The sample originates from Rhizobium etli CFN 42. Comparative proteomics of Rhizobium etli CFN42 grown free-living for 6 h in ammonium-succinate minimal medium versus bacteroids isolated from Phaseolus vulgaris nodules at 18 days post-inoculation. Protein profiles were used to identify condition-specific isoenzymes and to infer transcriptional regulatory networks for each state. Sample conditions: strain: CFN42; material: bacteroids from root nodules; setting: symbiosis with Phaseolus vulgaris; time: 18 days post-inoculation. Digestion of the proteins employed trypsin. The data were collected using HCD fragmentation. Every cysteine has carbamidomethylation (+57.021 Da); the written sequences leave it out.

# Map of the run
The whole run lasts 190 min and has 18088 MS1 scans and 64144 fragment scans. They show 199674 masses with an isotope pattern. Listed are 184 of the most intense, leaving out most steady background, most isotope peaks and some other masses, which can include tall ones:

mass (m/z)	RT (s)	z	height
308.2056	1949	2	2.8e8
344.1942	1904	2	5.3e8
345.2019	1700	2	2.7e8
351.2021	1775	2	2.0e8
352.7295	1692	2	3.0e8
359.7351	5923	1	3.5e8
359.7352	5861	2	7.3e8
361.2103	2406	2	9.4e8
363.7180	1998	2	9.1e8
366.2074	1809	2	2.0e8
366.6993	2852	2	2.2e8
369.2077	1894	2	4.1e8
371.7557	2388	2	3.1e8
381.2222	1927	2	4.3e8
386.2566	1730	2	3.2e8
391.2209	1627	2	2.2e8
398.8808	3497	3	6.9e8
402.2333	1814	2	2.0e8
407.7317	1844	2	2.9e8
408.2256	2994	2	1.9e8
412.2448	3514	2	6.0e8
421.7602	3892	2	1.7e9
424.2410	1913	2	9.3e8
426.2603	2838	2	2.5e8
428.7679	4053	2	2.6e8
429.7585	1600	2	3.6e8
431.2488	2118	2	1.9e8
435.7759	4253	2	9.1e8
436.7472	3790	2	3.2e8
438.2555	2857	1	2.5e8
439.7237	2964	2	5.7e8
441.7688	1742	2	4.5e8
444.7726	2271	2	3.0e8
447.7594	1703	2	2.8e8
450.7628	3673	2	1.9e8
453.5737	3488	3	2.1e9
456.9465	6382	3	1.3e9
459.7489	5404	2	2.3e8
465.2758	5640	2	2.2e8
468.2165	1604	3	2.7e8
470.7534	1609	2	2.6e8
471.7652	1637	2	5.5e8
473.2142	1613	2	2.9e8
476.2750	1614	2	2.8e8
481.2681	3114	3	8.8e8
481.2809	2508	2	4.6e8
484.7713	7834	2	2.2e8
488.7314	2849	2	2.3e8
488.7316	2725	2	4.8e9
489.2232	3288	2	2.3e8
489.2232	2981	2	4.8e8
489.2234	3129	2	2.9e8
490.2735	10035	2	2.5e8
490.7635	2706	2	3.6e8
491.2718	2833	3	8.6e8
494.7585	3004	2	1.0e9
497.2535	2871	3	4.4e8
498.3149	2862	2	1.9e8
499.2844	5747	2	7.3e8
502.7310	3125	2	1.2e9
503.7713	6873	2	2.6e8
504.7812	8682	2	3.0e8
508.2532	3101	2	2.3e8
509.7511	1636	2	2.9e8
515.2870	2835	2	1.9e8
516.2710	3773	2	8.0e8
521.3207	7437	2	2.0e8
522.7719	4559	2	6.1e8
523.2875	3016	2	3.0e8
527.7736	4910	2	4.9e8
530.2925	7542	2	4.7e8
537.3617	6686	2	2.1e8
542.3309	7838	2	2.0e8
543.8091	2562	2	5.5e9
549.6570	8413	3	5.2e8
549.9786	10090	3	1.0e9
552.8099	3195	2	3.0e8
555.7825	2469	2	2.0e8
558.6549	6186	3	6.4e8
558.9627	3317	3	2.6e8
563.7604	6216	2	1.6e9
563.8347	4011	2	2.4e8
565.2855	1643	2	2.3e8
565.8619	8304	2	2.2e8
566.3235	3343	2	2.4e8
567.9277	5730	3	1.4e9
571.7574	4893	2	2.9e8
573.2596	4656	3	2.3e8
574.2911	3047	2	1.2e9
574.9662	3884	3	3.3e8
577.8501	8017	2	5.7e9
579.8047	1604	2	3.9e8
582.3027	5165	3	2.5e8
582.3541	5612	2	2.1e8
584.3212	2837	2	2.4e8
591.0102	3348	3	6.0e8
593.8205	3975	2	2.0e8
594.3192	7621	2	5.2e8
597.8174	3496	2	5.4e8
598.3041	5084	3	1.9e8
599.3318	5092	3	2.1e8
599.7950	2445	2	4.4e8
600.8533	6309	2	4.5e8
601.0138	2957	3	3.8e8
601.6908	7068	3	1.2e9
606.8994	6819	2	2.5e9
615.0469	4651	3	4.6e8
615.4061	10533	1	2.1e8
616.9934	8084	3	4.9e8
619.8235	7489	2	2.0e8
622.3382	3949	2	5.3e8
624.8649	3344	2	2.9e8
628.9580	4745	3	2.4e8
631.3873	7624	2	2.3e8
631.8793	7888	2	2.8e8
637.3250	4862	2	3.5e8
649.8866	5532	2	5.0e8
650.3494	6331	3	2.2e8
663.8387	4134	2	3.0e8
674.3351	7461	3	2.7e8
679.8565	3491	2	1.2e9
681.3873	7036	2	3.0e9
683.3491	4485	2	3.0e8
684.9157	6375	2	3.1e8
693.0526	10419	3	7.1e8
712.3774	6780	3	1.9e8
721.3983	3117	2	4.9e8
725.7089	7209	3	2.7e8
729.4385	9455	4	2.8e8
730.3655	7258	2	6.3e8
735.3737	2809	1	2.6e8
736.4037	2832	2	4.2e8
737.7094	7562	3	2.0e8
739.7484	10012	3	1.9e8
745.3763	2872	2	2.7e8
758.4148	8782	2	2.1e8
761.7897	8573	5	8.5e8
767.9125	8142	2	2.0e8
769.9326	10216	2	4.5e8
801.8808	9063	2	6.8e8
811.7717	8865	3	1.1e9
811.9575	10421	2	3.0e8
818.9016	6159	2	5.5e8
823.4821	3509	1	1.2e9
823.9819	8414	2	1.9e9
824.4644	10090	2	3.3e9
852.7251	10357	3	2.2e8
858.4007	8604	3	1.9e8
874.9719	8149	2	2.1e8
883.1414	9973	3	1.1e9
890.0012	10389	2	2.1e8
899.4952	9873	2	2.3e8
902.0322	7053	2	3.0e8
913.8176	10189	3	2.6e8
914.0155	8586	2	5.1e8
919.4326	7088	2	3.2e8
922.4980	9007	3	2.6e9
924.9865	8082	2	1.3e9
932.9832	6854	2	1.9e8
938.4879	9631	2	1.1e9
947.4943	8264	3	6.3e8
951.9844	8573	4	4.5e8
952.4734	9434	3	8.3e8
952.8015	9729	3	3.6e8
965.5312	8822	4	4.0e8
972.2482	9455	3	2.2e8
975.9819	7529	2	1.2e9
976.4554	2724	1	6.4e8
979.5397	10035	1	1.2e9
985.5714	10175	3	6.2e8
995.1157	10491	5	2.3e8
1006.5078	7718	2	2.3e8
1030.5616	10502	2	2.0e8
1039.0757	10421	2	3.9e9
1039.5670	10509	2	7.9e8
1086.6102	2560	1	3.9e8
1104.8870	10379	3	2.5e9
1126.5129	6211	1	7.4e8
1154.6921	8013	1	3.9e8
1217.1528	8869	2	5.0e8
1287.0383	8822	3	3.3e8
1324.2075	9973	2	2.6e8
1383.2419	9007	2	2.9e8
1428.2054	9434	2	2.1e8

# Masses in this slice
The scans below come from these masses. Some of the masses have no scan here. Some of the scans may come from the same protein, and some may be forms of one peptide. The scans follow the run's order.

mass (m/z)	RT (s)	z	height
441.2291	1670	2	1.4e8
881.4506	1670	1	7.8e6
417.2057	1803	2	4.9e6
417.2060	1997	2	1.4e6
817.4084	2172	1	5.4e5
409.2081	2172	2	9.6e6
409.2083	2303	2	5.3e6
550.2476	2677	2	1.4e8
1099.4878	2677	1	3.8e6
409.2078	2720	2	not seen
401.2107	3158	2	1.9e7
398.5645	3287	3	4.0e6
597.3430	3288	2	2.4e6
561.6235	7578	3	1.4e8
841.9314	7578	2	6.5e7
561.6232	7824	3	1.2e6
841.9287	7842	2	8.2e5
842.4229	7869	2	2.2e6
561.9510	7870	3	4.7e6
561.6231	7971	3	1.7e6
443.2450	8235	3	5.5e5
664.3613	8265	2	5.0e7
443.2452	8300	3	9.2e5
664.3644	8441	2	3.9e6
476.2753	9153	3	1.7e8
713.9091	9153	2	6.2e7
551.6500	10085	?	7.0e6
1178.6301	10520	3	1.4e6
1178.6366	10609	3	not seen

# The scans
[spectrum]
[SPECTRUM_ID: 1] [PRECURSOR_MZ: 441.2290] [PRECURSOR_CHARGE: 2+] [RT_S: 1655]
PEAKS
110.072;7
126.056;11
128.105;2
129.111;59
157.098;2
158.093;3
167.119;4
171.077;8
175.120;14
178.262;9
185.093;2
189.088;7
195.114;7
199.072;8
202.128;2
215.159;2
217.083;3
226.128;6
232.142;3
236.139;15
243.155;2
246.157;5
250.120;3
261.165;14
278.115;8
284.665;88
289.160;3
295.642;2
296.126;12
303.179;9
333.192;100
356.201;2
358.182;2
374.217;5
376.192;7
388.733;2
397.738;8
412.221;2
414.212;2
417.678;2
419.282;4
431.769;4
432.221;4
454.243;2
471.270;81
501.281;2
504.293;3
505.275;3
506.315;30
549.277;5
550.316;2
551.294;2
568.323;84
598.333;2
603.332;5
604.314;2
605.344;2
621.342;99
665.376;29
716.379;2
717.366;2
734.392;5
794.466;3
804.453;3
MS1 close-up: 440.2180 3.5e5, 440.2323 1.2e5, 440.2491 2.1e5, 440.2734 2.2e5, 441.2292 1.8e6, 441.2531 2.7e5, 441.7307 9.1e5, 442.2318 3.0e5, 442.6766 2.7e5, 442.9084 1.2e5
Peaks accounted for:
* 175.120 = y1 +R
* 232.142 = y2 +G
* 303.179 = y3 +A
* 374.217 = y4 +A
* 471.270 = y5 +P
* 236.139 = y5^2
* 568.323 = y6 +P
* 284.665 = y6^2
* 665.376 = y7 +P
* 333.192 = y7^2
* 217.083 = b2 +ES
* 158.093 = y1-NH3
* 454.243 = y5-NH3
* 551.294 = y6-NH3
* 734.392 = y8-H2O
* 199.072 = b2-H2O
* 296.126 = b3-H2O
* 189.088 = a2
* 432.221 = p-H2O^2
* 157.098 = internal SP-CO
* 167.119 = internal PP-CO
* 185.093 = internal SP
* 195.114 = internal PP
Call: ESPPPAAGR (confident)
Protein: Electron transfer flavoprotein alpha subunit protein (RHE_PD00225, Q8KIN9)

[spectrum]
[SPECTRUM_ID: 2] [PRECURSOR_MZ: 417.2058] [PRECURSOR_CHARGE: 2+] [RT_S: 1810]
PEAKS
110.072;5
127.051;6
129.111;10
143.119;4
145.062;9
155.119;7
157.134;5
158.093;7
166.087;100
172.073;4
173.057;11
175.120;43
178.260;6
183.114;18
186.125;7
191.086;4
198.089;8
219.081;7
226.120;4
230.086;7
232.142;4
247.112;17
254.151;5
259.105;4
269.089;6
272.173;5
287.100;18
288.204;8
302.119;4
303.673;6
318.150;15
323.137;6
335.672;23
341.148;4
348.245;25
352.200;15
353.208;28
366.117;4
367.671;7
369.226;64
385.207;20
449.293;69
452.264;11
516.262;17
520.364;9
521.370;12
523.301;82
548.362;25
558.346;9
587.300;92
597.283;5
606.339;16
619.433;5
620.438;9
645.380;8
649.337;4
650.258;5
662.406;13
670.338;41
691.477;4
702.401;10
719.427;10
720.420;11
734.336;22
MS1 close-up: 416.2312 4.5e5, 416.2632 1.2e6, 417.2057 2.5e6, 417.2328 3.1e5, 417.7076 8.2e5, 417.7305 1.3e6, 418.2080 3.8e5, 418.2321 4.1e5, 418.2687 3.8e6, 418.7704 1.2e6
Peaks accounted for:
* 175.120 = y1 +R
* 272.173 = y2 +P
* 369.226 = y3 +P
* 516.262 = y4 +M(ox)
* 587.300 = y5 +A
* 734.336 = y6 +M(ox)
* 367.671 = y6^2
* 247.112 = b2 +VM(ox)
* 318.150 = b3 +A
* 158.093 = y1-NH3
* 352.200 = y3-NH3
* 452.264 = y4-CH4SO
* 523.301 = y5-CH4SO
* 670.338 = y6-CH4SO
* 335.672 = y6-CH4SO^2
* 183.114 = b2-CH4SO
* 254.151 = b3-CH4SO
* 385.207 = p-CH4SO^2
* 366.117 = internal M(ox)AM(ox)
Call: VM(ox)AM(ox)PPR (confident)
Protein: Electron transfer flavoprotein alpha subunit protein (RHE_PD00225, Q8KIN9)

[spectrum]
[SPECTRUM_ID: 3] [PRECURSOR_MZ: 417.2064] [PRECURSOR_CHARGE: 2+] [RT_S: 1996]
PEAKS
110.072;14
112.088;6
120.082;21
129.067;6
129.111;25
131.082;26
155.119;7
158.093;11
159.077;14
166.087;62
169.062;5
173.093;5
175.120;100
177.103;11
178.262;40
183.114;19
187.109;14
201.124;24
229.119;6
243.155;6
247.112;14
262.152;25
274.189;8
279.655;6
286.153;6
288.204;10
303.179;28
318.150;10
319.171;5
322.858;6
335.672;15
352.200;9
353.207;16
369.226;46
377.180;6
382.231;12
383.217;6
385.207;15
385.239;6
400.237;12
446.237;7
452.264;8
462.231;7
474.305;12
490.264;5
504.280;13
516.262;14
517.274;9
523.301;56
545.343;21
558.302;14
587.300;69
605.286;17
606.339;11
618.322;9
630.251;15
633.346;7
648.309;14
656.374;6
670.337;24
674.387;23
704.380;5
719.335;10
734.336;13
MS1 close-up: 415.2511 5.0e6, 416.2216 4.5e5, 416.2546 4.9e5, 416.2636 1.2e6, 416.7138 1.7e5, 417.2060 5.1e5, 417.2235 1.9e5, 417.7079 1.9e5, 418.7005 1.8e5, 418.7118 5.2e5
Same precursor as scan 2, but 3 min later. Recurring here: scan 2's b2, b3, y1, y3, y4, y5 and y6.
Peaks accounted for:
* 175.120 = y1 +R
* 369.226 = y3 +PP
* 516.262 = y4 +M(ox)
* 587.300 = y5 +A
* 734.336 = y6 +M(ox)
* 247.112 = b2 +VM(ox)
* 318.150 = b3 +A
* 158.093 = y1-NH3
* 352.200 = y3-NH3
* 452.264 = y4-CH4SO
* 523.301 = y5-CH4SO
* 670.337 = y6-CH4SO
* 183.114 = b2-CH4SO
* 385.207 = p-CH4SO^2
* 112.088 = immonium R-NH3
Call: VM(ox)AM(ox)PPR (confident)
Protein: Electron transfer flavoprotein alpha subunit protein (RHE_PD00225, Q8KIN9)

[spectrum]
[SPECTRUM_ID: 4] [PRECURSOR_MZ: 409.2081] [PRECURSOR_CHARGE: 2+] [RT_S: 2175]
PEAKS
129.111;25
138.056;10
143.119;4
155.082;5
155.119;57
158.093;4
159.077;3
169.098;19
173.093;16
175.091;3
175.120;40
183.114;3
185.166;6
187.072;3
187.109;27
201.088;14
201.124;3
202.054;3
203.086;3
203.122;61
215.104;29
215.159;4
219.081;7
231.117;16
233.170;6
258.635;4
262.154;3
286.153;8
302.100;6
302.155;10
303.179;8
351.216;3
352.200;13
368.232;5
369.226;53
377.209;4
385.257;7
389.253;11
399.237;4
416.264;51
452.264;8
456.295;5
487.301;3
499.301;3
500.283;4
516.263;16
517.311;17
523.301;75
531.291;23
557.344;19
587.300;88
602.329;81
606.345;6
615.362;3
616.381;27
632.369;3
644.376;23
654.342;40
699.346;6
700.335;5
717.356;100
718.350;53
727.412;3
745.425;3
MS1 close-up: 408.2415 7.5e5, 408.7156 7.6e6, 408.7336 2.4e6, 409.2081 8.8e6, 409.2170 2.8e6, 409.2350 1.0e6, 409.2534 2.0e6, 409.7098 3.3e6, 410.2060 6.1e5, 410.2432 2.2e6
Relative to scan 2, the neutral mass is about 16.00 Da lighter. Shared peaks include scan 2's y1, y3, y4 and y5. Moved by the same mass: scan 2's b2 to 231.117, b3 to 302.155.
Peaks accounted for:
* 175.120 = y1 +R
* 369.226 = y3 +PP
* 516.263 = y4 +M(ox)
* 258.635 = y4^2
* 587.300 = y5 +A
* 231.117 = b2 +VM
* 302.155 = b3 +A
* 158.093 = y1-NH3
* 351.216 = y3-H2O
* 352.200 = y3-NH3
* 452.264 = y4-CH4SO
* 523.301 = y5-CH4SO
* 654.342 = y6-CH4SO
* 203.122 = a2
* 377.209 = p-CH4SO^2
Call: VMAM(ox)PPR (confident)
Protein: Electron transfer flavoprotein alpha subunit protein (RHE_PD00225, Q8KIN9)

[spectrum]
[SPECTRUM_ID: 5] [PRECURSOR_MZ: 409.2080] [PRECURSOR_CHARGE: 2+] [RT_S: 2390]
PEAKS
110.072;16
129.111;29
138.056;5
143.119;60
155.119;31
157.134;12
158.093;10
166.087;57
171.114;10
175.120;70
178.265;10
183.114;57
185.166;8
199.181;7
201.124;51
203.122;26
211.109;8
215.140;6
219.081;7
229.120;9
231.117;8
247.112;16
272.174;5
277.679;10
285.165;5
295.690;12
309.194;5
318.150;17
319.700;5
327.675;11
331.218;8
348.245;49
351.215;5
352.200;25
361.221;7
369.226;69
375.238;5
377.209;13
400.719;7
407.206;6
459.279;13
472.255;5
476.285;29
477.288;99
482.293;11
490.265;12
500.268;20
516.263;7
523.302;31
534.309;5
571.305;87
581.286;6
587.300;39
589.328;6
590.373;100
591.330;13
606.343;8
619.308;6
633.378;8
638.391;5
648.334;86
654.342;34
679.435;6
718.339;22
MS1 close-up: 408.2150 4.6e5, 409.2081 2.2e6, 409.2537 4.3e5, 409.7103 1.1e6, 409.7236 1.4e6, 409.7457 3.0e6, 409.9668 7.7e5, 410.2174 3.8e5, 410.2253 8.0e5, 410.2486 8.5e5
Relative to scan 2, the neutral mass is about 16.00 Da lighter. Recurring here: that scan's b2, b3, y1, y2 and y3. Shifted by that mass: that scan's y4 to 500.268, y5 to 571.305, y6 to 718.339.
Peaks accounted for:
* 175.120 = y1 +R
* 272.174 = y2 +P
* 369.226 = y3 +P
* 500.268 = y4 +M
* 571.305 = y5 +A
* 718.339 = y6 +M(ox)
* 247.112 = b2 +VM(ox)
* 318.150 = b3 +A
* 158.093 = y1-NH3
* 351.215 = y3-H2O
* 352.200 = y3-NH3
* 654.342 = y6-CH4SO
* 183.114 = b2-CH4SO
* 377.209 = p-CH4SO^2
Call: VM(ox)AMPPR (fairly confident)
Protein: Electron transfer flavoprotein alpha subunit protein (RHE_PD00225, Q8KIN9)

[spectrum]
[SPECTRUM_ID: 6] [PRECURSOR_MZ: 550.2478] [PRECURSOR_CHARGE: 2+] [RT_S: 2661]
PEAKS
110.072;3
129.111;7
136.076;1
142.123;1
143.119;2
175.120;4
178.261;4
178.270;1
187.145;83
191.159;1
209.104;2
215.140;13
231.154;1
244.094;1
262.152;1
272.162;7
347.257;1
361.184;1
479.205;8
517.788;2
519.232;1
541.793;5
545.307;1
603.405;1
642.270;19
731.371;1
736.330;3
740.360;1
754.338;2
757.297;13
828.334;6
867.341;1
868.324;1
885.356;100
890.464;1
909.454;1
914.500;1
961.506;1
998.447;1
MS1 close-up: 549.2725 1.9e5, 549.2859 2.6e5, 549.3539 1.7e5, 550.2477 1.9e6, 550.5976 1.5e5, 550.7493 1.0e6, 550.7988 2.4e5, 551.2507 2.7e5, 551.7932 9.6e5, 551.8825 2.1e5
Peaks accounted for:
* 175.120 = y1 +R
* 262.152 = y2 +S
* 479.205 = y4 +GC
* 642.270 = y5 +Y
* 757.297 = y6 +D
* 828.334 = y7 +A
* 885.356 = y8 +G
* 998.447 = y9 +I
* 215.140 = b2 +TI
* 272.162 = b3 +G
* 867.341 = y8-H2O
* 868.324 = y8-NH3
* 187.145 = a2
* 244.094 = internal GAD
* 136.076 = immonium Y
Call: TIGADYGCSR (confident)
Protein: Electron transfer flavoprotein alpha subunit protein (RHE_PD00225, Q8KIN9)

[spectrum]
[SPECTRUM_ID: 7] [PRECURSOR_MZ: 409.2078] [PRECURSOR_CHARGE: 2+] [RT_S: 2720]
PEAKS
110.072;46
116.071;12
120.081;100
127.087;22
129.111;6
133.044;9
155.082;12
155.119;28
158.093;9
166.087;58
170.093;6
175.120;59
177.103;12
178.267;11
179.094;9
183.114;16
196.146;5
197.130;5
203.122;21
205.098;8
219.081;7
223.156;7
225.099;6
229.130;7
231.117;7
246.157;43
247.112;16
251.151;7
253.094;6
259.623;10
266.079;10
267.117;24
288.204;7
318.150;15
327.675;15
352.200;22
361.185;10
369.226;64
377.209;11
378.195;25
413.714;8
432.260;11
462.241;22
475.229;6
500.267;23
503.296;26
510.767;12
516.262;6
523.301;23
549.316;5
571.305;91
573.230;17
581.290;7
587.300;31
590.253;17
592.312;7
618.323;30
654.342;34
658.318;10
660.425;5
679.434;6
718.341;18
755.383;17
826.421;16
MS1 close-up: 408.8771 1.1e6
Same precursor as scan 5, but 5 min later. Recurring here: that scan's b2, b3, y1, y3, y4, y5 and y6.
Peaks accounted for:
* 175.120 = y1 +R
* 369.226 = y3 +PP
* 500.267 = y4 +M
* 571.305 = y5 +A
* 718.341 = y6 +M(ox)
* 247.112 = b2 +VM(ox)
* 318.150 = b3 +A
* 158.093 = y1-NH3
* 352.200 = y3-NH3
* 654.342 = y6-CH4SO
* 183.114 = b2-CH4SO
* 377.209 = p-CH4SO^2
Call: VM(ox)AMPPR (confident)
Protein: Electron transfer flavoprotein alpha subunit protein (RHE_PD00225, Q8KIN9)
Looks chimeric with: FGPPAHDASVAR [z=3] - b2 205.098, y2 246.157, y4 432.260, y5 503.296, y6 618.323, y7 755.383, y8 826.421

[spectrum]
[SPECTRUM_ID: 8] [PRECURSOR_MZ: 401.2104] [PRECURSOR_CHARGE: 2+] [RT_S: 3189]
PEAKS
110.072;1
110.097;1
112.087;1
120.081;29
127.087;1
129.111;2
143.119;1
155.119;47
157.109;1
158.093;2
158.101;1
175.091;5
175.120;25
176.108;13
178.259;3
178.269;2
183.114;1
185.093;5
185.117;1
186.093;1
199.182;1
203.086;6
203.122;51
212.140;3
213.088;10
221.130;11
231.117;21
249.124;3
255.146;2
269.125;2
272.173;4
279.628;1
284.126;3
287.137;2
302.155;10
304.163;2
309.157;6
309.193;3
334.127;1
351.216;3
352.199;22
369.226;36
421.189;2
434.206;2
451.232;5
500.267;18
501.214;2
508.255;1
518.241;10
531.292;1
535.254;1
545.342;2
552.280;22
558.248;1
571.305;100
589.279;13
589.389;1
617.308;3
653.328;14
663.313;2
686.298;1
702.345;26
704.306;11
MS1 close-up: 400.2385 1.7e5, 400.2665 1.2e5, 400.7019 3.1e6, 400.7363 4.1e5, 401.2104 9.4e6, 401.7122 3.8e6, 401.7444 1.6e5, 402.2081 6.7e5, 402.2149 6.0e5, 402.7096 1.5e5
Compared with scan 7, this peptide measures about 15.99 Da lighter. The peaks in common include that scan's y1, y3, y4 and y5. Moved by the same mass: scan 7's b2 to 231.117, b3 to 302.155, y6 to 702.345.
Peaks accounted for:
* 175.120 = y1 +R
* 272.173 = y2 +P
* 369.226 = y3 +P
* 500.267 = y4 +M
* 571.305 = y5 +A
* 702.345 = y6 +M
* 231.117 = b2 +VM
* 302.155 = b3 +A
* 157.109 = y1-H2O
* 158.093 = y1-NH3
* 255.146 = y2-NH3
* 351.216 = y3-H2O
* 352.199 = y3-NH3
* 203.122 = a2
* 175.091 = internal MA-CO
* 203.086 = internal MA
* 334.127 = internal MAM
* 112.087 = immonium R-NH3
Call: VMAMPPR (confident)
Protein: Electron transfer flavoprotein alpha subunit protein (RHE_PD00225, Q8KIN9)

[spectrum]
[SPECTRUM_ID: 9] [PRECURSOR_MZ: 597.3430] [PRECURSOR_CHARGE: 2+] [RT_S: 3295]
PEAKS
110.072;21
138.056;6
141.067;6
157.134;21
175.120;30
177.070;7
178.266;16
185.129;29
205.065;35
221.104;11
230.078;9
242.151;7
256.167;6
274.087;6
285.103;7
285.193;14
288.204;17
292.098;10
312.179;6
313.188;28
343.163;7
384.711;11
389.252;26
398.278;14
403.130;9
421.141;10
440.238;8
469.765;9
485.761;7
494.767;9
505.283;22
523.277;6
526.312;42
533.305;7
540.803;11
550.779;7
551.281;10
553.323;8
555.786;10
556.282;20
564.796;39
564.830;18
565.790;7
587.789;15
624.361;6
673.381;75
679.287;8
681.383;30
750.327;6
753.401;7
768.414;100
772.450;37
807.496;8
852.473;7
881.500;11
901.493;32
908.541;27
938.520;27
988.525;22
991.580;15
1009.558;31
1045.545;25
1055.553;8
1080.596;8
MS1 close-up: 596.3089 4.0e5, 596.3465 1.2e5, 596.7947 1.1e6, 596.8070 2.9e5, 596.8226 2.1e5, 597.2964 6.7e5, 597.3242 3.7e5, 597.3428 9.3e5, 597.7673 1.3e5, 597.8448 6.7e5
Peaks accounted for:
* 175.120 = y1 +R
* 312.179 = y2 +H
* 440.238 = y3 +Q
* 553.323 = y4 +I
* 624.361 = y5 +A
* 681.383 = y6 +G
* 768.414 = y7 +S
* 384.711 = y7^2
* 881.500 = y8 +I
* 938.520 = y9 +G
* 469.765 = y9^2
* 1009.558 = y10 +A
* 505.283 = y10^2
* 1080.596 = y11 +A
* 540.803 = y11^2
* 185.129 = b2 +IA
* 256.167 = b3 +A
* 313.188 = b4 +G
* 157.134 = a2
* 285.193 = a4
* 242.151 = internal AGI
* 110.072 = immonium H
Call: IAAGISGAIQHR (confident)
Protein: Electron transfer flavoprotein alpha subunit protein (RHE_PD00225, Q8KIN9)

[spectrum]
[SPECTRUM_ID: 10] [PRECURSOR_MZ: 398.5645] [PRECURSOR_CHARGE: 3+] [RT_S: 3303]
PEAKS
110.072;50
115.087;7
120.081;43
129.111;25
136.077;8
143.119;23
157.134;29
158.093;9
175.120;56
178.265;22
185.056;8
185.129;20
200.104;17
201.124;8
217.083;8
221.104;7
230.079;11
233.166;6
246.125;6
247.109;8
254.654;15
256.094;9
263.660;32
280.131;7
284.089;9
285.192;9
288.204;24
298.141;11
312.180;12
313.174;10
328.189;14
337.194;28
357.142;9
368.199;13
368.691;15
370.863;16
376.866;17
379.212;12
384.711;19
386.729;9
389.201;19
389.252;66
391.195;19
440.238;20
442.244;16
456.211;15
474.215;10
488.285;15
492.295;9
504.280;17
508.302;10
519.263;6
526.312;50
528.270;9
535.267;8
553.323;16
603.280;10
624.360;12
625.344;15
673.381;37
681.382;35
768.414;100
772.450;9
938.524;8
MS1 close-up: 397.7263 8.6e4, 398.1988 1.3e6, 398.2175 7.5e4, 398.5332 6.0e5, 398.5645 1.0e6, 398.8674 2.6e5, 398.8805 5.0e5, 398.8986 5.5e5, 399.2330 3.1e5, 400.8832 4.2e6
Same neutral mass as scan 9, at another charge and at about the same time. Recurring here: scan 9's y2, y3, y4, y5, y6, y7, y7^2 and y9.
Peaks accounted for:
* 175.120 = y1 +R
* 312.180 = y2 +H
* 440.238 = y3 +Q
* 553.323 = y4 +I
* 624.360 = y5 +A
* 681.382 = y6 +G
* 768.414 = y7 +S
* 384.711 = y7^2
* 938.524 = y9 +GI
* 185.129 = b2 +IA
* 158.093 = y1-NH3
* 157.134 = a2
* 200.104 = internal AAG
* 379.212 = internal IQH
* 110.072 = immonium H
Call: IAAGISGAIQHR (confident)
Protein: Electron transfer flavoprotein alpha subunit protein (RHE_PD00225, Q8KIN9)

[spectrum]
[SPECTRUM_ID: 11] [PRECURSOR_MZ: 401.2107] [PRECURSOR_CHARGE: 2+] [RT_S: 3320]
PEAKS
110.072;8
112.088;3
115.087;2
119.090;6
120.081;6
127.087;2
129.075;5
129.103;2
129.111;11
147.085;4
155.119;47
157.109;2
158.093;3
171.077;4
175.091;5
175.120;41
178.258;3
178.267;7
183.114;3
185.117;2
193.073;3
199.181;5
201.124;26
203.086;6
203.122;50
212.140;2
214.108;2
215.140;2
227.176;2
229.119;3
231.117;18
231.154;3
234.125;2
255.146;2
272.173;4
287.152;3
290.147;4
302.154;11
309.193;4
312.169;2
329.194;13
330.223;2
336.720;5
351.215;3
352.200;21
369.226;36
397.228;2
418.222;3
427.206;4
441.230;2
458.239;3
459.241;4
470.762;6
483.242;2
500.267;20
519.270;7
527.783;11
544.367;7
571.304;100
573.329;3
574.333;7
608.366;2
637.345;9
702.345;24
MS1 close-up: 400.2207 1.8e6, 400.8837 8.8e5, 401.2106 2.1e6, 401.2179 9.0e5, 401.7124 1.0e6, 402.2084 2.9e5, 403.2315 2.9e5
Same precursor as scan 8, but 2 min later. Shared peaks include that scan's b2, b3, y1, y2, y3, y4, y5 and y6.
Peaks accounted for:
* 175.120 = y1 +R
* 272.173 = y2 +P
* 369.226 = y3 +P
* 500.267 = y4 +M
* 571.304 = y5 +A
* 702.345 = y6 +M
* 231.117 = b2 +VM
* 302.154 = b3 +A
* 157.109 = y1-H2O
* 158.093 = y1-NH3
* 255.146 = y2-NH3
* 351.215 = y3-H2O
* 352.200 = y3-NH3
* 483.242 = y4-NH3
* 203.122 = a2
* 175.091 = internal MA-CO
* 203.086 = internal MA
* 112.088 = immonium R-NH3
Call: VMAMPPR (confident)
Protein: Electron transfer flavoprotein alpha subunit protein (RHE_PD00225, Q8KIN9)

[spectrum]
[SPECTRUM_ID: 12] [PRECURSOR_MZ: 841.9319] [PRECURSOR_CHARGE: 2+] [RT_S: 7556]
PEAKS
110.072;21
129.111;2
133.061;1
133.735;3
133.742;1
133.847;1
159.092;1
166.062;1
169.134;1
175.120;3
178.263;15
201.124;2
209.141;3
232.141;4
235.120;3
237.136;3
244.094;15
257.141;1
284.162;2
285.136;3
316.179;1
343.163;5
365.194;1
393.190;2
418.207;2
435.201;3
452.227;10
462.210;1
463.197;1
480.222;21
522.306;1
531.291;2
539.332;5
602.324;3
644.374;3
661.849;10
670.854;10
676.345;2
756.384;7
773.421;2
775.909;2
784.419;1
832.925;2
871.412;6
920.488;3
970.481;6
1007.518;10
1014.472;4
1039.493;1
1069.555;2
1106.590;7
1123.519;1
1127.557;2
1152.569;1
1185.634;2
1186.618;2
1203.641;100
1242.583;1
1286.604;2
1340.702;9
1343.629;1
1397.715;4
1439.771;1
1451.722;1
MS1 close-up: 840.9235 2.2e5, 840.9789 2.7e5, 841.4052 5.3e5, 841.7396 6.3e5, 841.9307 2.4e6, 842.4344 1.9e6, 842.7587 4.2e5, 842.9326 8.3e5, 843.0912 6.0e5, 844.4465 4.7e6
Peaks accounted for:
* 175.120 = y1 +R
* 232.141 = y2 +G
* 418.207 = y4 +GE
* 531.291 = y5 +L
* 644.374 = y6 +L
* 773.421 = y7 +E
* 920.488 = y8 +F
* 1007.518 = y9 +S
* 1106.590 = y10 +V
* 1203.641 = y11 +P
* 602.324 = y11^2
* 1340.702 = y12 +H
* 670.854 = y12^2
* 1439.771 = y13 +V
* 784.419 = y14^2 +Q
* 244.094 = b2 +DQ
* 343.163 = b3 +V
* 480.222 = b4 +H
* 676.345 = b6 +PV
* 1039.493 = b9 +SFE
* 1152.569 = b10 +L
* 661.849 = b12^2 +LG
* 1451.722 = b13 +E
* 1185.634 = y11-H2O
* 1186.618 = y11-NH3
* 775.909 = y14-NH3^2
* 462.210 = b4-H2O
* 463.197 = b4-NH3
* 452.227 = a4
* 832.925 = p-H2O^2
* 209.141 = internal VH-CO
* 235.120 = internal HP
* 237.136 = internal VH
* 284.162 = internal PVS
* 365.194 = internal QVH
* 110.072 = immonium H
Call: DQVHPVSFELLGEGR (confident)
Protein: Electron transfer flavoprotein alpha subunit protein (RHE_PD00225, Q8KIN9)
Looks chimeric with: VTTWGESHGPALGCVVDGCPPGLR [z=3] - b2 201.124, y5 539.332, y7 756.384, y8 871.412, y9 970.481, y10 1069.555, b11 1123.519, y12 1286.604

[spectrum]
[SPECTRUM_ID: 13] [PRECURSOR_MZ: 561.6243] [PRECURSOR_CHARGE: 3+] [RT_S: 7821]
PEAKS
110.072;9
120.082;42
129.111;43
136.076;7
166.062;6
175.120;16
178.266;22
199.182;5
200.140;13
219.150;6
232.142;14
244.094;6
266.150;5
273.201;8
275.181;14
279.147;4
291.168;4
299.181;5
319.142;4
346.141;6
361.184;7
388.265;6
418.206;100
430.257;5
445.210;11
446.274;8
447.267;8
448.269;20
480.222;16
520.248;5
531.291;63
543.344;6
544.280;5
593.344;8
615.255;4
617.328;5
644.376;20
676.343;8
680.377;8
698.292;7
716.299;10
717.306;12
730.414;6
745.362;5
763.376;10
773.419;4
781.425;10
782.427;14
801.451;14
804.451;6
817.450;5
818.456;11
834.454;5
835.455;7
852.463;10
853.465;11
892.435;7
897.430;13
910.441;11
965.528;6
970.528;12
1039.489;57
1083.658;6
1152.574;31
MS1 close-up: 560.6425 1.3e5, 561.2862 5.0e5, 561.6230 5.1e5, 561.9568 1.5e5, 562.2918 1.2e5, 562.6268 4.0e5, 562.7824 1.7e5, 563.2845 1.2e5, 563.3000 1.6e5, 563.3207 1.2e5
Same neutral mass as scan 12, at another charge, but 4 min later. The peaks in common include scan 12's b9, b10, y1, y2, y4, y5, y6 and y7.
Peaks accounted for:
* 175.120 = y1 +R
* 232.142 = y2 +G
* 361.184 = y3 +E
* 418.206 = y4 +G
* 531.291 = y5 +L
* 266.150 = y5^2
* 644.376 = y6 +L
* 773.419 = y7 +E
* 244.094 = b2 +DQ
* 480.222 = b4 +VH
* 676.343 = b6 +PV
* 763.376 = b7 +S
* 910.441 = b8 +F
* 1039.489 = b9 +E
* 520.248 = b9^2
* 1152.574 = b10 +L
* 745.362 = b7-H2O
* 892.435 = b8-H2O
* 110.072 = immonium H
* 120.082 = immonium F
Call: DQVHPVSFELLGEGR (confident)
Protein: Electron transfer flavoprotein alpha subunit protein (RHE_PD00225, Q8KIN9)

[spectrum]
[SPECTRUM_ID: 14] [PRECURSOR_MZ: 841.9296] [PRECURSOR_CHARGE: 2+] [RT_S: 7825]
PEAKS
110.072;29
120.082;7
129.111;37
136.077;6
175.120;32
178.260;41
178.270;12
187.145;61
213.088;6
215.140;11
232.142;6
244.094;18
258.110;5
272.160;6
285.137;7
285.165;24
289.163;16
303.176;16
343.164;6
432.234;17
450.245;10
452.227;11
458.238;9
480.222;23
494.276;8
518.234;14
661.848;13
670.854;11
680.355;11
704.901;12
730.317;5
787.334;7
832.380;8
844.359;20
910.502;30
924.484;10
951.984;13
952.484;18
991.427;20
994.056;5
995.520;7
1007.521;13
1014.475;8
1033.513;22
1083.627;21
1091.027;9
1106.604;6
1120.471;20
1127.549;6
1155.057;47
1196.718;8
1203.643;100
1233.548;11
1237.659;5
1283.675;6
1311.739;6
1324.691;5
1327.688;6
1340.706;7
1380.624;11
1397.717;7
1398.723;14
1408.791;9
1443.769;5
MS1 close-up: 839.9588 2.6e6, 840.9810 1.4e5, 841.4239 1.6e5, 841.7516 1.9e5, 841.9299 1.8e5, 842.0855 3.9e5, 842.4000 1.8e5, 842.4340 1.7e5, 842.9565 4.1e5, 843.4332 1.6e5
The same precursor as scan 12, but 4 min later. Shared peaks include scan 12's b4, b12^2, y1, y2, y9, y11, y12 and y12^2.
Peaks accounted for:
* 175.120 = y1 +R
* 232.142 = y2 +G
* 1007.521 = y9
* 1203.643 = y11 +PV
* 1340.706 = y12 +H
* 670.854 = y12^2
* 244.094 = b2 +DQ
* 343.164 = b3 +V
* 480.222 = b4 +H
* 661.848 = b12^2
* 452.227 = a4
* 110.072 = immonium H
* 120.082 = immonium F
Call: DQVHPVSFELLGEGR (confident)
Protein: Electron transfer flavoprotein alpha subunit protein (RHE_PD00225, Q8KIN9)

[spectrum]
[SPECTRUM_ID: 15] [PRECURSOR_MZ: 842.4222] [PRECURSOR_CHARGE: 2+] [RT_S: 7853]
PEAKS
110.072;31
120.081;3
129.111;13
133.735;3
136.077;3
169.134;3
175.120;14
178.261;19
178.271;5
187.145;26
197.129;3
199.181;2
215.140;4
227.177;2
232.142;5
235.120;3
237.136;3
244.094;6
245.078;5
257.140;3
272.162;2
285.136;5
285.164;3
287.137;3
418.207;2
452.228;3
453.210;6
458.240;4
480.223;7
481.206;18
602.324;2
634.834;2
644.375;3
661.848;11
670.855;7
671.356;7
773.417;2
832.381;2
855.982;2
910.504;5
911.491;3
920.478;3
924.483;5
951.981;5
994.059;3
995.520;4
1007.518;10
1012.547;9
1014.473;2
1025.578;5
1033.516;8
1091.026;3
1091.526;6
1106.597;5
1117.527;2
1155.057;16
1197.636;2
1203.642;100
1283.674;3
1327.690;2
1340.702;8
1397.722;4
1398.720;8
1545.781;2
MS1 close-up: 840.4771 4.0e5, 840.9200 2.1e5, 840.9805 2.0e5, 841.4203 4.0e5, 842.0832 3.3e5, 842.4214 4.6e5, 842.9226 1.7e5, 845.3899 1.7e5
Compared with scan 13, this peptide measures about 0.98 Da heavier. Recurring here: scan 13's y1, y2, y4, y6 and y7. Moved by the same mass: scan 13's b2 to 245.078, b4 to 481.206.
Peaks accounted for:
* 175.120 = y1 +R
* 232.142 = y2 +G
* 418.207 = y4 +GE
* 644.375 = y6 +LL
* 773.417 = y7 +E
* 1007.518 = y9 +SF
* 1106.597 = y10 +V
* 1203.642 = y11 +P
* 602.324 = y11^2
* 1340.702 = y12 +H
* 670.855 = y12^2
* 245.078 = b2 +DQ(deam)
* 481.206 = b4 +VH
* 661.848 = y12-H2O^2
* 453.210 = a4
* 169.134 = internal PV-CO
* 197.129 = internal PV
* 199.181 = internal LL-CO
* 227.177 = internal LL
* 235.120 = internal HP
* 237.136 = internal VH
* 244.094 = internal GEG
* 110.072 = immonium H
* 120.081 = immonium F
* 671.356 = y12^2 M+1
Call: DQ(deam)VHPVSFELLGEGR (fairly confident)
Protein: Electron transfer flavoprotein alpha subunit protein (RHE_PD00225, Q8KIN9)

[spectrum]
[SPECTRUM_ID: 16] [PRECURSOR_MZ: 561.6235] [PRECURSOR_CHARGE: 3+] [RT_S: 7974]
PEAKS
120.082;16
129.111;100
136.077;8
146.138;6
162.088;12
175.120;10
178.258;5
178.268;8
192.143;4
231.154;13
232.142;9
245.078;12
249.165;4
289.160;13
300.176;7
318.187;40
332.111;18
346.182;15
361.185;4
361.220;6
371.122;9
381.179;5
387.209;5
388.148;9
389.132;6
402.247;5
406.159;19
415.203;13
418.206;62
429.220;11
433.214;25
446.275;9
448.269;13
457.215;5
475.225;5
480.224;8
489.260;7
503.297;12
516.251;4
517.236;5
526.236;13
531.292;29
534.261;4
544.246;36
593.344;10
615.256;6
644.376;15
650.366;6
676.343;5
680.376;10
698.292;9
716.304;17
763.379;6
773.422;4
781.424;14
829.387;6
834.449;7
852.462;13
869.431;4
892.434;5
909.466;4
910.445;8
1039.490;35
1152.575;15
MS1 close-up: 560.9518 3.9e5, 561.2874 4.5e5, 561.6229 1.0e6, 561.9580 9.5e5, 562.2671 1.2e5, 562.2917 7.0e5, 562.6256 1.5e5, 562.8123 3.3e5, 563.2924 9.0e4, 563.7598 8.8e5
Same neutral mass as scan 12, at another charge, but 7 min later. The peaks in common include that scan's b9, b10, y1, y2, y4, y5, y6 and y7.
Peaks accounted for:
* 175.120 = y1 +R
* 232.142 = y2 +G
* 361.185 = y3 +E
* 418.206 = y4 +G
* 531.292 = y5 +L
* 644.376 = y6 +L
* 773.422 = y7 +E
* 387.209 = y7^2
* 480.224 = b4
* 676.343 = b6 +PV
* 763.379 = b7 +S
* 910.445 = b8 +F
* 1039.490 = b9 +E
* 1152.575 = b10 +L
* 892.434 = b8-H2O
* 120.082 = immonium F
Call: DQVHPVSFELLGEGR (confident)
Protein: Electron transfer flavoprotein alpha subunit protein (RHE_PD00225, Q8KIN9)
Looks chimeric with: HFAGSDTLATSFALSR [z=3] - y4 446.275, y5 593.344, b6 615.256, y6 680.376, b7 716.304, y7 781.424, b8 829.387, y8 852.462

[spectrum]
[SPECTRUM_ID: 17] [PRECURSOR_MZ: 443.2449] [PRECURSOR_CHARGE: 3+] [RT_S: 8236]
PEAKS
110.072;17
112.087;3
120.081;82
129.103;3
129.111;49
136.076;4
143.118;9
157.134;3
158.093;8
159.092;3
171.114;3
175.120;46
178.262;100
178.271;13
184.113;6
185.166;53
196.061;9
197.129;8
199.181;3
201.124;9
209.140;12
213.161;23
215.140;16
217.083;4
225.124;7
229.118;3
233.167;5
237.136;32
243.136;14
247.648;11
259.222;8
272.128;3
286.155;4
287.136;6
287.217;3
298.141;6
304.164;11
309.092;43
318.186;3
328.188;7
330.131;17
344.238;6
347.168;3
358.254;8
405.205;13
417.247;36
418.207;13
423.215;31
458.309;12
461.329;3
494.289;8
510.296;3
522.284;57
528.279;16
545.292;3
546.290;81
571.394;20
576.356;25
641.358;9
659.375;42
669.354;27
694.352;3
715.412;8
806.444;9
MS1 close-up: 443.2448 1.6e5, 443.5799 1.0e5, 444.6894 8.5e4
Peaks accounted for:
* 175.120 = y1 +R
* 304.164 = y2 +E
* 417.247 = y3 +L
* 546.290 = y4 +E
* 659.375 = y5 +I
* 806.444 = y6 +F
* 237.136 = b2 +HV
* 423.215 = b3 +W
* 522.284 = b4 +V
* 669.354 = b5 +F
* 158.093 = y1-NH3
* 286.155 = y2-H2O
* 287.136 = y2-NH3
* 528.279 = y4-H2O
* 641.358 = y5-H2O
* 405.205 = b3-H2O
* 209.140 = a2
* 494.289 = a4
* 215.140 = internal IE-CO
* 225.124 = internal IE-H2O
* 243.136 = internal IE
* 110.072 = immonium H
* 112.087 = immonium R-NH3
* 120.081 = immonium F
* 159.092 = immonium W
Call: HVWVFIELER (confident)
Protein: Electron transfer flavoprotein alpha subunit protein (RHE_PD00225, Q8KIN9)

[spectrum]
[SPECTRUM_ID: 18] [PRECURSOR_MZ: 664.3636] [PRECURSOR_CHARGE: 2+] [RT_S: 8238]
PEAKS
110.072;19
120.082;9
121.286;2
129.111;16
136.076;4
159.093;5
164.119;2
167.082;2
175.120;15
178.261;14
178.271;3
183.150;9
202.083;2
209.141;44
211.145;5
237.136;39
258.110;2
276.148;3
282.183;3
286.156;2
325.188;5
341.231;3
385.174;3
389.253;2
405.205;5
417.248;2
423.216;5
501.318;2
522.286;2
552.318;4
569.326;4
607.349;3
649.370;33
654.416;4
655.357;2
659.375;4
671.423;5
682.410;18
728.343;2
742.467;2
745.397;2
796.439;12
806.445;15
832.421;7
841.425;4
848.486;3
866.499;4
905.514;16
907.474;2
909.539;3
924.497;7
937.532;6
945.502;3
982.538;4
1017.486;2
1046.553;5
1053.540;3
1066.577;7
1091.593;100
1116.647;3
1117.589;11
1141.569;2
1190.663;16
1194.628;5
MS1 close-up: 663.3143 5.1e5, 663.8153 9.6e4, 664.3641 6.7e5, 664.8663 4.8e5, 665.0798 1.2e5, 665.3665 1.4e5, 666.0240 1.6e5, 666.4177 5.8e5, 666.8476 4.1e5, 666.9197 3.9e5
Same neutral mass as scan 17, in a different charge state and at about the same time. The peaks in common include that scan's b2, b3, b4, y1, y3, y5 and y6.
Peaks accounted for:
* 175.120 = y1 +R
* 417.248 = y3 +LE
* 659.375 = y5 +IE
* 806.445 = y6 +F
* 905.514 = y7 +V
* 1091.593 = y8 +W
* 1190.663 = y9 +V
* 237.136 = b2 +HV
* 423.216 = b3 +W
* 522.286 = b4 +V
* 405.205 = b3-H2O
* 209.141 = a2
* 655.357 = p-H2O^2
* 286.156 = internal VW
* 110.072 = immonium H
* 120.082 = immonium F
* 159.093 = immonium W
Call: HVWVFIELER (confident)
Protein: Electron transfer flavoprotein alpha subunit protein (RHE_PD00225, Q8KIN9)
Looks chimeric with: AIRPMLPSAEQFPYTLR [z=3] - b3 341.231, y3 389.253, y4 552.318, b5 569.326, y5 649.370, b6 682.410, y6 796.439, b8 866.499, y7 924.497, b9 937.532, y8 1053.540, b10 1066.577

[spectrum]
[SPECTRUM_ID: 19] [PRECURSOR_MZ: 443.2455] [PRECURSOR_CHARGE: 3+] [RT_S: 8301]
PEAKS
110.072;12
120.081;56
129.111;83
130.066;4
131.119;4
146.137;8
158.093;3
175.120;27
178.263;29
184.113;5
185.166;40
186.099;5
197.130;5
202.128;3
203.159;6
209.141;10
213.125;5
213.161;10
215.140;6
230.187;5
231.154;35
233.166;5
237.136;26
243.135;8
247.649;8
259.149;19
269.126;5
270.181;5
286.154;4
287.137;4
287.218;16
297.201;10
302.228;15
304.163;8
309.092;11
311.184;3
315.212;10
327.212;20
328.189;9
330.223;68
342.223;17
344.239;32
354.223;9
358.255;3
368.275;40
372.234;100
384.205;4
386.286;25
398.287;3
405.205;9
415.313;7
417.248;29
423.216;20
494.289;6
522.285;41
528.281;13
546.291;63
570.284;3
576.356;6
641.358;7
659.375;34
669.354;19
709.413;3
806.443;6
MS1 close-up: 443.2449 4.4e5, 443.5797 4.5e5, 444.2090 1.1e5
Same precursor as scan 17. The peaks in common include that scan's b4, b5, y1, y2, y3, y4, y5 and y6.
Peaks accounted for:
* 175.120 = y1 +R
* 304.163 = y2 +E
* 417.248 = y3 +L
* 546.291 = y4 +E
* 659.375 = y5 +I
* 806.443 = y6 +F
* 237.136 = b2 +HV
* 423.216 = b3 +W
* 522.285 = b4 +V
* 669.354 = b5 +F
* 158.093 = y1-NH3
* 286.154 = y2-H2O
* 287.137 = y2-NH3
* 528.281 = y4-H2O
* 641.358 = y5-H2O
* 405.205 = b3-H2O
* 209.141 = a2
* 494.289 = a4
* 110.072 = immonium H
* 120.081 = immonium F
Call: HVWVFIELER (confident)
Protein: Electron transfer flavoprotein alpha subunit protein (RHE_PD00225, Q8KIN9)

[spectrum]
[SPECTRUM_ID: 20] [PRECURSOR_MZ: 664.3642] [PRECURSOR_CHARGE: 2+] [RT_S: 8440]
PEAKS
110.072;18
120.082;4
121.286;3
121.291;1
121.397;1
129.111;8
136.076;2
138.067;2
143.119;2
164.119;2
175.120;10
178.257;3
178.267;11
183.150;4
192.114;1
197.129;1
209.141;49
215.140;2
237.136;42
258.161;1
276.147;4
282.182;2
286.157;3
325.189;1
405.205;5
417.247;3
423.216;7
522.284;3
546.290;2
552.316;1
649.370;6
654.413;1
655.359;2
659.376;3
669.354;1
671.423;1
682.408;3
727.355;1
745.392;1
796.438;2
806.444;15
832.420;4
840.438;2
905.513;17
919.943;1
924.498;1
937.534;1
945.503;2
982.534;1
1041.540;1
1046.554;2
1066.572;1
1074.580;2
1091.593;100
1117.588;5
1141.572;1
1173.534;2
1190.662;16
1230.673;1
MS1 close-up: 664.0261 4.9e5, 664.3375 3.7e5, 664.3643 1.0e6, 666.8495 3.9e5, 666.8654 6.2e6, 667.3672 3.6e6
The same neutral mass as scan 19, at another charge, but 2 min later. Shared peaks include scan 19's b3, b4, b5, y1, y3, y4, y5 and y6.
Peaks accounted for:
* 175.120 = y1 +R
* 417.247 = y3 +LE
* 546.290 = y4 +E
* 659.376 = y5 +I
* 806.444 = y6 +F
* 905.513 = y7 +V
* 1091.593 = y8 +W
* 1190.662 = y9 +V
* 237.136 = b2 +HV
* 423.216 = b3 +W
* 522.284 = b4 +V
* 669.354 = b5 +F
* 405.205 = b3-H2O
* 209.141 = a2
* 655.359 = p-H2O^2
* 258.161 = internal VW-CO
* 286.157 = internal VW
* 110.072 = immonium H
* 120.082 = immonium F
Call: HVWVFIELER (confident)
Protein: Electron transfer flavoprotein alpha subunit protein (RHE_PD00225, Q8KIN9)

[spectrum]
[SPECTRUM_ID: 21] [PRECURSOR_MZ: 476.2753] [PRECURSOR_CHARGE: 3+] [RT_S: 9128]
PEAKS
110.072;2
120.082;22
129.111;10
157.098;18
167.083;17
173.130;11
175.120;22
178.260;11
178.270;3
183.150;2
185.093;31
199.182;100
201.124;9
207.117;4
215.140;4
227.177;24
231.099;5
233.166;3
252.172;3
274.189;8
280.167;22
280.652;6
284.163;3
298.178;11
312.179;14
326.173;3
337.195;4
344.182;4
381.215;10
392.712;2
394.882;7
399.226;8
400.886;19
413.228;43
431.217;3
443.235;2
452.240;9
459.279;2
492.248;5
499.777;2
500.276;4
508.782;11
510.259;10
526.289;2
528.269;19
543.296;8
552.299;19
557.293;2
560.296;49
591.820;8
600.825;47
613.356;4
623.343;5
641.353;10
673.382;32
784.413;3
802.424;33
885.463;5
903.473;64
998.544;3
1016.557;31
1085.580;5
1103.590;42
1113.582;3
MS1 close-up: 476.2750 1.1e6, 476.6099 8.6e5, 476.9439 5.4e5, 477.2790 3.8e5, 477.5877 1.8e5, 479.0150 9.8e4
Peaks accounted for:
* 175.120 = y1 +R
* 312.179 = y2 +H
* 413.228 = y3 +T
* 207.117 = y3^2
* 560.296 = y4 +F
* 280.652 = y4^2
* 673.382 = y5 +L
* 337.195 = y5^2
* 802.424 = y6 +E
* 903.473 = y7 +T
* 452.240 = y7^2
* 1016.557 = y8 +L
* 508.782 = y8^2
* 1103.590 = y9 +S
* 552.299 = y9^2
* 600.825 = y10^2 +P
* 400.886 = y10^3
* 227.177 = b2 +LL
* 784.413 = y6-H2O
* 392.712 = y6-H2O^2
* 885.463 = y7-H2O
* 443.235 = y7-H2O^2
* 998.544 = y8-H2O
* 499.777 = y8-H2O^2
* 1085.580 = y9-H2O
* 543.296 = y9-H2O^2
* 591.820 = y10-H2O^2
* 199.182 = a2
* 157.098 = internal PS-CO
* 167.083 = internal PS-H2O
* 173.130 = internal SL-CO
* 185.093 = internal PS
* 201.124 = internal SL
* 215.140 = internal LT
* 231.099 = internal TE
* 280.167 = internal LPS-H2O
* 298.178 = internal LPS
* 326.173 = internal LTE-H2O
* 344.182 = internal LTE
* 399.226 = internal PSLT
* 431.217 = internal SLTE
* 528.269 = internal PSLTE
* 641.353 = internal PSLTEL
* 110.072 = immonium H
* 120.082 = immonium F
Call: LLPSLTELFTHR (confident)
Protein: Electron transfer flavoprotein alpha subunit protein (RHE_PD00225, Q8KIN9)

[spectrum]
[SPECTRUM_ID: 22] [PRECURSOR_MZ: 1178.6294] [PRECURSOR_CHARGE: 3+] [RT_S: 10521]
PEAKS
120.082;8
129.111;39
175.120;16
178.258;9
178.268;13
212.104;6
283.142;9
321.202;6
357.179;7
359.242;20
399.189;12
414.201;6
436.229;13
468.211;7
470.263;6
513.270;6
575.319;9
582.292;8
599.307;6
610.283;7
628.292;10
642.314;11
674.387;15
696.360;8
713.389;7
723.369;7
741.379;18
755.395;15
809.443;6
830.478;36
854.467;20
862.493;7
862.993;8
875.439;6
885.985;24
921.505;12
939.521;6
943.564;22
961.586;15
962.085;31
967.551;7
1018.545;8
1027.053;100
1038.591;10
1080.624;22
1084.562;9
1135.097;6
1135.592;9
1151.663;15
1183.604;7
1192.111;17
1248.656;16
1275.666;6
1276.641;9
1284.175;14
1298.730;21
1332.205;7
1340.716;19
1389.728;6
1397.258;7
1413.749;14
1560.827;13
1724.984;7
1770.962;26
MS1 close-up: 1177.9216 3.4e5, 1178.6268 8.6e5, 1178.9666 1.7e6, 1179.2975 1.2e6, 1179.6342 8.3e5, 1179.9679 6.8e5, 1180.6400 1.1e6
Peaks accounted for:
* 175.120 = y1 +R
* 359.242 = y3 +AI
* 575.319 = y5 +TD
* 674.387 = y6 +V
* 830.478 = y8 +GV
* 943.564 = y9 +L
* 1080.624 = y10 +H
* 1298.730 = y12 +FA
* 1413.749 = y13 +D
* 1560.827 = y14 +F
* 1770.962 = y16 +PI
* 885.985 = y16^2
* 921.505 = y17^2 +A
* 1027.053 = y19^2 +PN
* 1084.562 = y20^2 +D
* 1135.097 = y21^2 +T
* 1192.111 = y22^2 +N
* 1248.656 = y23^2 +I
* 1284.175 = y24^2 +A
* 1340.716 = y25^2 +L
* 1397.258 = y26^2 +I
* 513.270 = b6
* 628.292 = b7 +D
* 741.379 = b8 +L
* 854.467 = b9 +I
* 967.551 = b10 +L
* 1038.591 = b11 +A
* 1151.663 = b12 +I
* 1018.545 = y19-NH3^2
* 1183.604 = y22-NH3^2
* 1275.666 = y24-NH3^2
* 1332.205 = y25-NH3^2
* 610.283 = b7-H2O
* 723.369 = b8-H2O
* 713.389 = a8
* 212.104 = internal PN
* 283.142 = internal PNA
* 357.179 = internal VEGA
* 120.082 = immonium F
* 1135.592 = y21^2 M+1
Call: VGVEGADLILAINTDPNAPIFDFAHLGVVTDAIR (confident)
Protein: Electron transfer flavoprotein alpha subunit protein (RHE_PD00225, Q8KIN9)

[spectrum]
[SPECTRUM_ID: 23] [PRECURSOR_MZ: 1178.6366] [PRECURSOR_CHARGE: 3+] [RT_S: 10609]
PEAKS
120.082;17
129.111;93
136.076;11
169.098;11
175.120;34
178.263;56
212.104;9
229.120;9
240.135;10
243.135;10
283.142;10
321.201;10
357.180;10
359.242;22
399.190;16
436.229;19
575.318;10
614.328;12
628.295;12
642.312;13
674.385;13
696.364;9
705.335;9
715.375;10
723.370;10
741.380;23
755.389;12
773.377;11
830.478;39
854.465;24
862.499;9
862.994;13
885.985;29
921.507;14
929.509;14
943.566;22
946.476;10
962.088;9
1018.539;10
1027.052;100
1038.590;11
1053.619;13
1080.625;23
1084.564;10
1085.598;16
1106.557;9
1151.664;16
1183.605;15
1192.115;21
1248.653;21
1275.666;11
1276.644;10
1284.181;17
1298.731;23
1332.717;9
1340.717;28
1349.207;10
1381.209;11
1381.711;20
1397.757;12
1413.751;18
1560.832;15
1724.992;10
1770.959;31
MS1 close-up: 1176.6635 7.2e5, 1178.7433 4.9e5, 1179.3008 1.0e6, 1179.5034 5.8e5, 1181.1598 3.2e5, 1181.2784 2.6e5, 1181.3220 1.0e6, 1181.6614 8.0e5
The same precursor as scan 22. Recurring here: scan 22's y16^2, y17^2, y19^2, y20^2, y22^2, y23^2, y24^2 and y25^2.
Peaks accounted for:
* 175.120 = y1 +R
* 359.242 = y3 +AI
* 575.318 = y5 +TD
* 674.385 = y6 +V
* 830.478 = y8 +GV
* 943.566 = y9 +L
* 1080.625 = y10 +H
* 1298.731 = y12 +FA
* 1413.751 = y13 +D
* 1560.832 = y14 +F
* 1770.959 = y16 +PI
* 885.985 = y16^2
* 921.507 = y17^2 +A
* 1027.052 = y19^2 +PN
* 1084.564 = y20^2 +D
* 1192.115 = y22^2 +NT
* 1248.653 = y23^2 +I
* 1284.181 = y24^2 +A
* 1340.717 = y25^2 +L
* 628.295 = b7
* 741.380 = b8 +L
* 854.465 = b9 +I
* 1038.590 = b11 +LA
* 1151.664 = b12 +I
* 1381.209 = b27^2
* 1018.539 = y19-NH3^2
* 1183.605 = y22-NH3^2
* 1275.666 = y24-NH3^2
* 723.370 = b8-H2O
* 169.098 = internal AP
* 212.104 = internal PN
* 229.120 = internal VE
* 283.142 = internal PNA
* 357.180 = internal VEGA
* 120.082 = immonium F
* 1381.711 = b27^2 M+1
Call: VGVEGADLILAINTDPNAPIFDFAHLGVVTDAIR (fairly confident)
Protein: Electron transfer flavoprotein alpha subunit protein (RHE_PD00225, Q8KIN9)

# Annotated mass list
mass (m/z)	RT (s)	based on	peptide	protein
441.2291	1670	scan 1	ESPPPAAGR	Electron transfer flavoprotein alpha subunit protein (Q8KIN9)
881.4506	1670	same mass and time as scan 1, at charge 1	ESPPPAAGR	Electron transfer flavoprotein alpha subunit protein (Q8KIN9)
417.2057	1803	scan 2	VM(ox)AM(ox)PPR	Electron transfer flavoprotein alpha subunit protein (Q8KIN9)
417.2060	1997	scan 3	VM(ox)AM(ox)PPR	Electron transfer flavoprotein alpha subunit protein (Q8KIN9)
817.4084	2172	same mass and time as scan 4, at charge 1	VMAM(ox)PPR	Electron transfer flavoprotein alpha subunit protein (Q8KIN9)
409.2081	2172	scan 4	VMAM(ox)PPR	Electron transfer flavoprotein alpha subunit protein (Q8KIN9)
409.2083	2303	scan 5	VM(ox)AMPPR	Electron transfer flavoprotein alpha subunit protein (Q8KIN9)
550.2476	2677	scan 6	TIGADYGCSR	Electron transfer flavoprotein alpha subunit protein (Q8KIN9)
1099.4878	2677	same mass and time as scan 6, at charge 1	TIGADYGCSR	Electron transfer flavoprotein alpha subunit protein (Q8KIN9)
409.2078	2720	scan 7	VM(ox)AMPPR	Electron transfer flavoprotein alpha subunit protein (Q8KIN9)
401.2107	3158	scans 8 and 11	VMAMPPR	Electron transfer flavoprotein alpha subunit protein (Q8KIN9)
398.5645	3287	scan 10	IAAGISGAIQHR	Electron transfer flavoprotein alpha subunit protein (Q8KIN9)
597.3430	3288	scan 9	IAAGISGAIQHR	Electron transfer flavoprotein alpha subunit protein (Q8KIN9)
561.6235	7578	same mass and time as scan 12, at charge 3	DQVHPVSFELLGEGR	Electron transfer flavoprotein alpha subunit protein (Q8KIN9)
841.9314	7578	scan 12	DQVHPVSFELLGEGR	Electron transfer flavoprotein alpha subunit protein (Q8KIN9)
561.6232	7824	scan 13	DQVHPVSFELLGEGR	Electron transfer flavoprotein alpha subunit protein (Q8KIN9)
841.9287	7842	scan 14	DQVHPVSFELLGEGR	Electron transfer flavoprotein alpha subunit protein (Q8KIN9)
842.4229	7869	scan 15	DQ(deam)VHPVSFELLGEGR	Electron transfer flavoprotein alpha subunit protein (Q8KIN9)
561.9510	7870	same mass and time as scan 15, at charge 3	DQ(deam)VHPVSFELLGEGR	Electron transfer flavoprotein alpha subunit protein (Q8KIN9)
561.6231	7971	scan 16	DQVHPVSFELLGEGR	Electron transfer flavoprotein alpha subunit protein (Q8KIN9)
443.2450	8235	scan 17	HVWVFIELER	Electron transfer flavoprotein alpha subunit protein (Q8KIN9)
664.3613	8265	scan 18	HVWVFIELER	Electron transfer flavoprotein alpha subunit protein (Q8KIN9)
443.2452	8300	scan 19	HVWVFIELER	Electron transfer flavoprotein alpha subunit protein (Q8KIN9)
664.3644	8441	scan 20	HVWVFIELER	Electron transfer flavoprotein alpha subunit protein (Q8KIN9)
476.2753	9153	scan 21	LLPSLTELFTHR	Electron transfer flavoprotein alpha subunit protein (Q8KIN9)
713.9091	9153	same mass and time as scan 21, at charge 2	LLPSLTELFTHR	Electron transfer flavoprotein alpha subunit protein (Q8KIN9)
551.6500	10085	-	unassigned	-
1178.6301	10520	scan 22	VGVEGADLILAINTDPNAPIFDFAHLGVVTDAIR	Electron transfer flavoprotein alpha subunit protein (Q8KIN9)
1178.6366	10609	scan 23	VGVEGADLILAINTDPNAPIFDFAHLGVVTDAIR	Electron transfer flavoprotein alpha subunit protein (Q8KIN9)

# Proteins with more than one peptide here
- Scans 1, 2, 3, 4, 5, 6, 7, 8, 9, 10, 11, 12, 13, 14, 15, 16, 17, 18, 19, 20, 21, 22 and 23: 8 peptides of Electron transfer flavoprotein alpha subunit protein (RHE_PD00225, Q8KIN9). These scans cover residues 7-15, 31-55, 193-199, 265-274 and 301-358 of its 369 residues.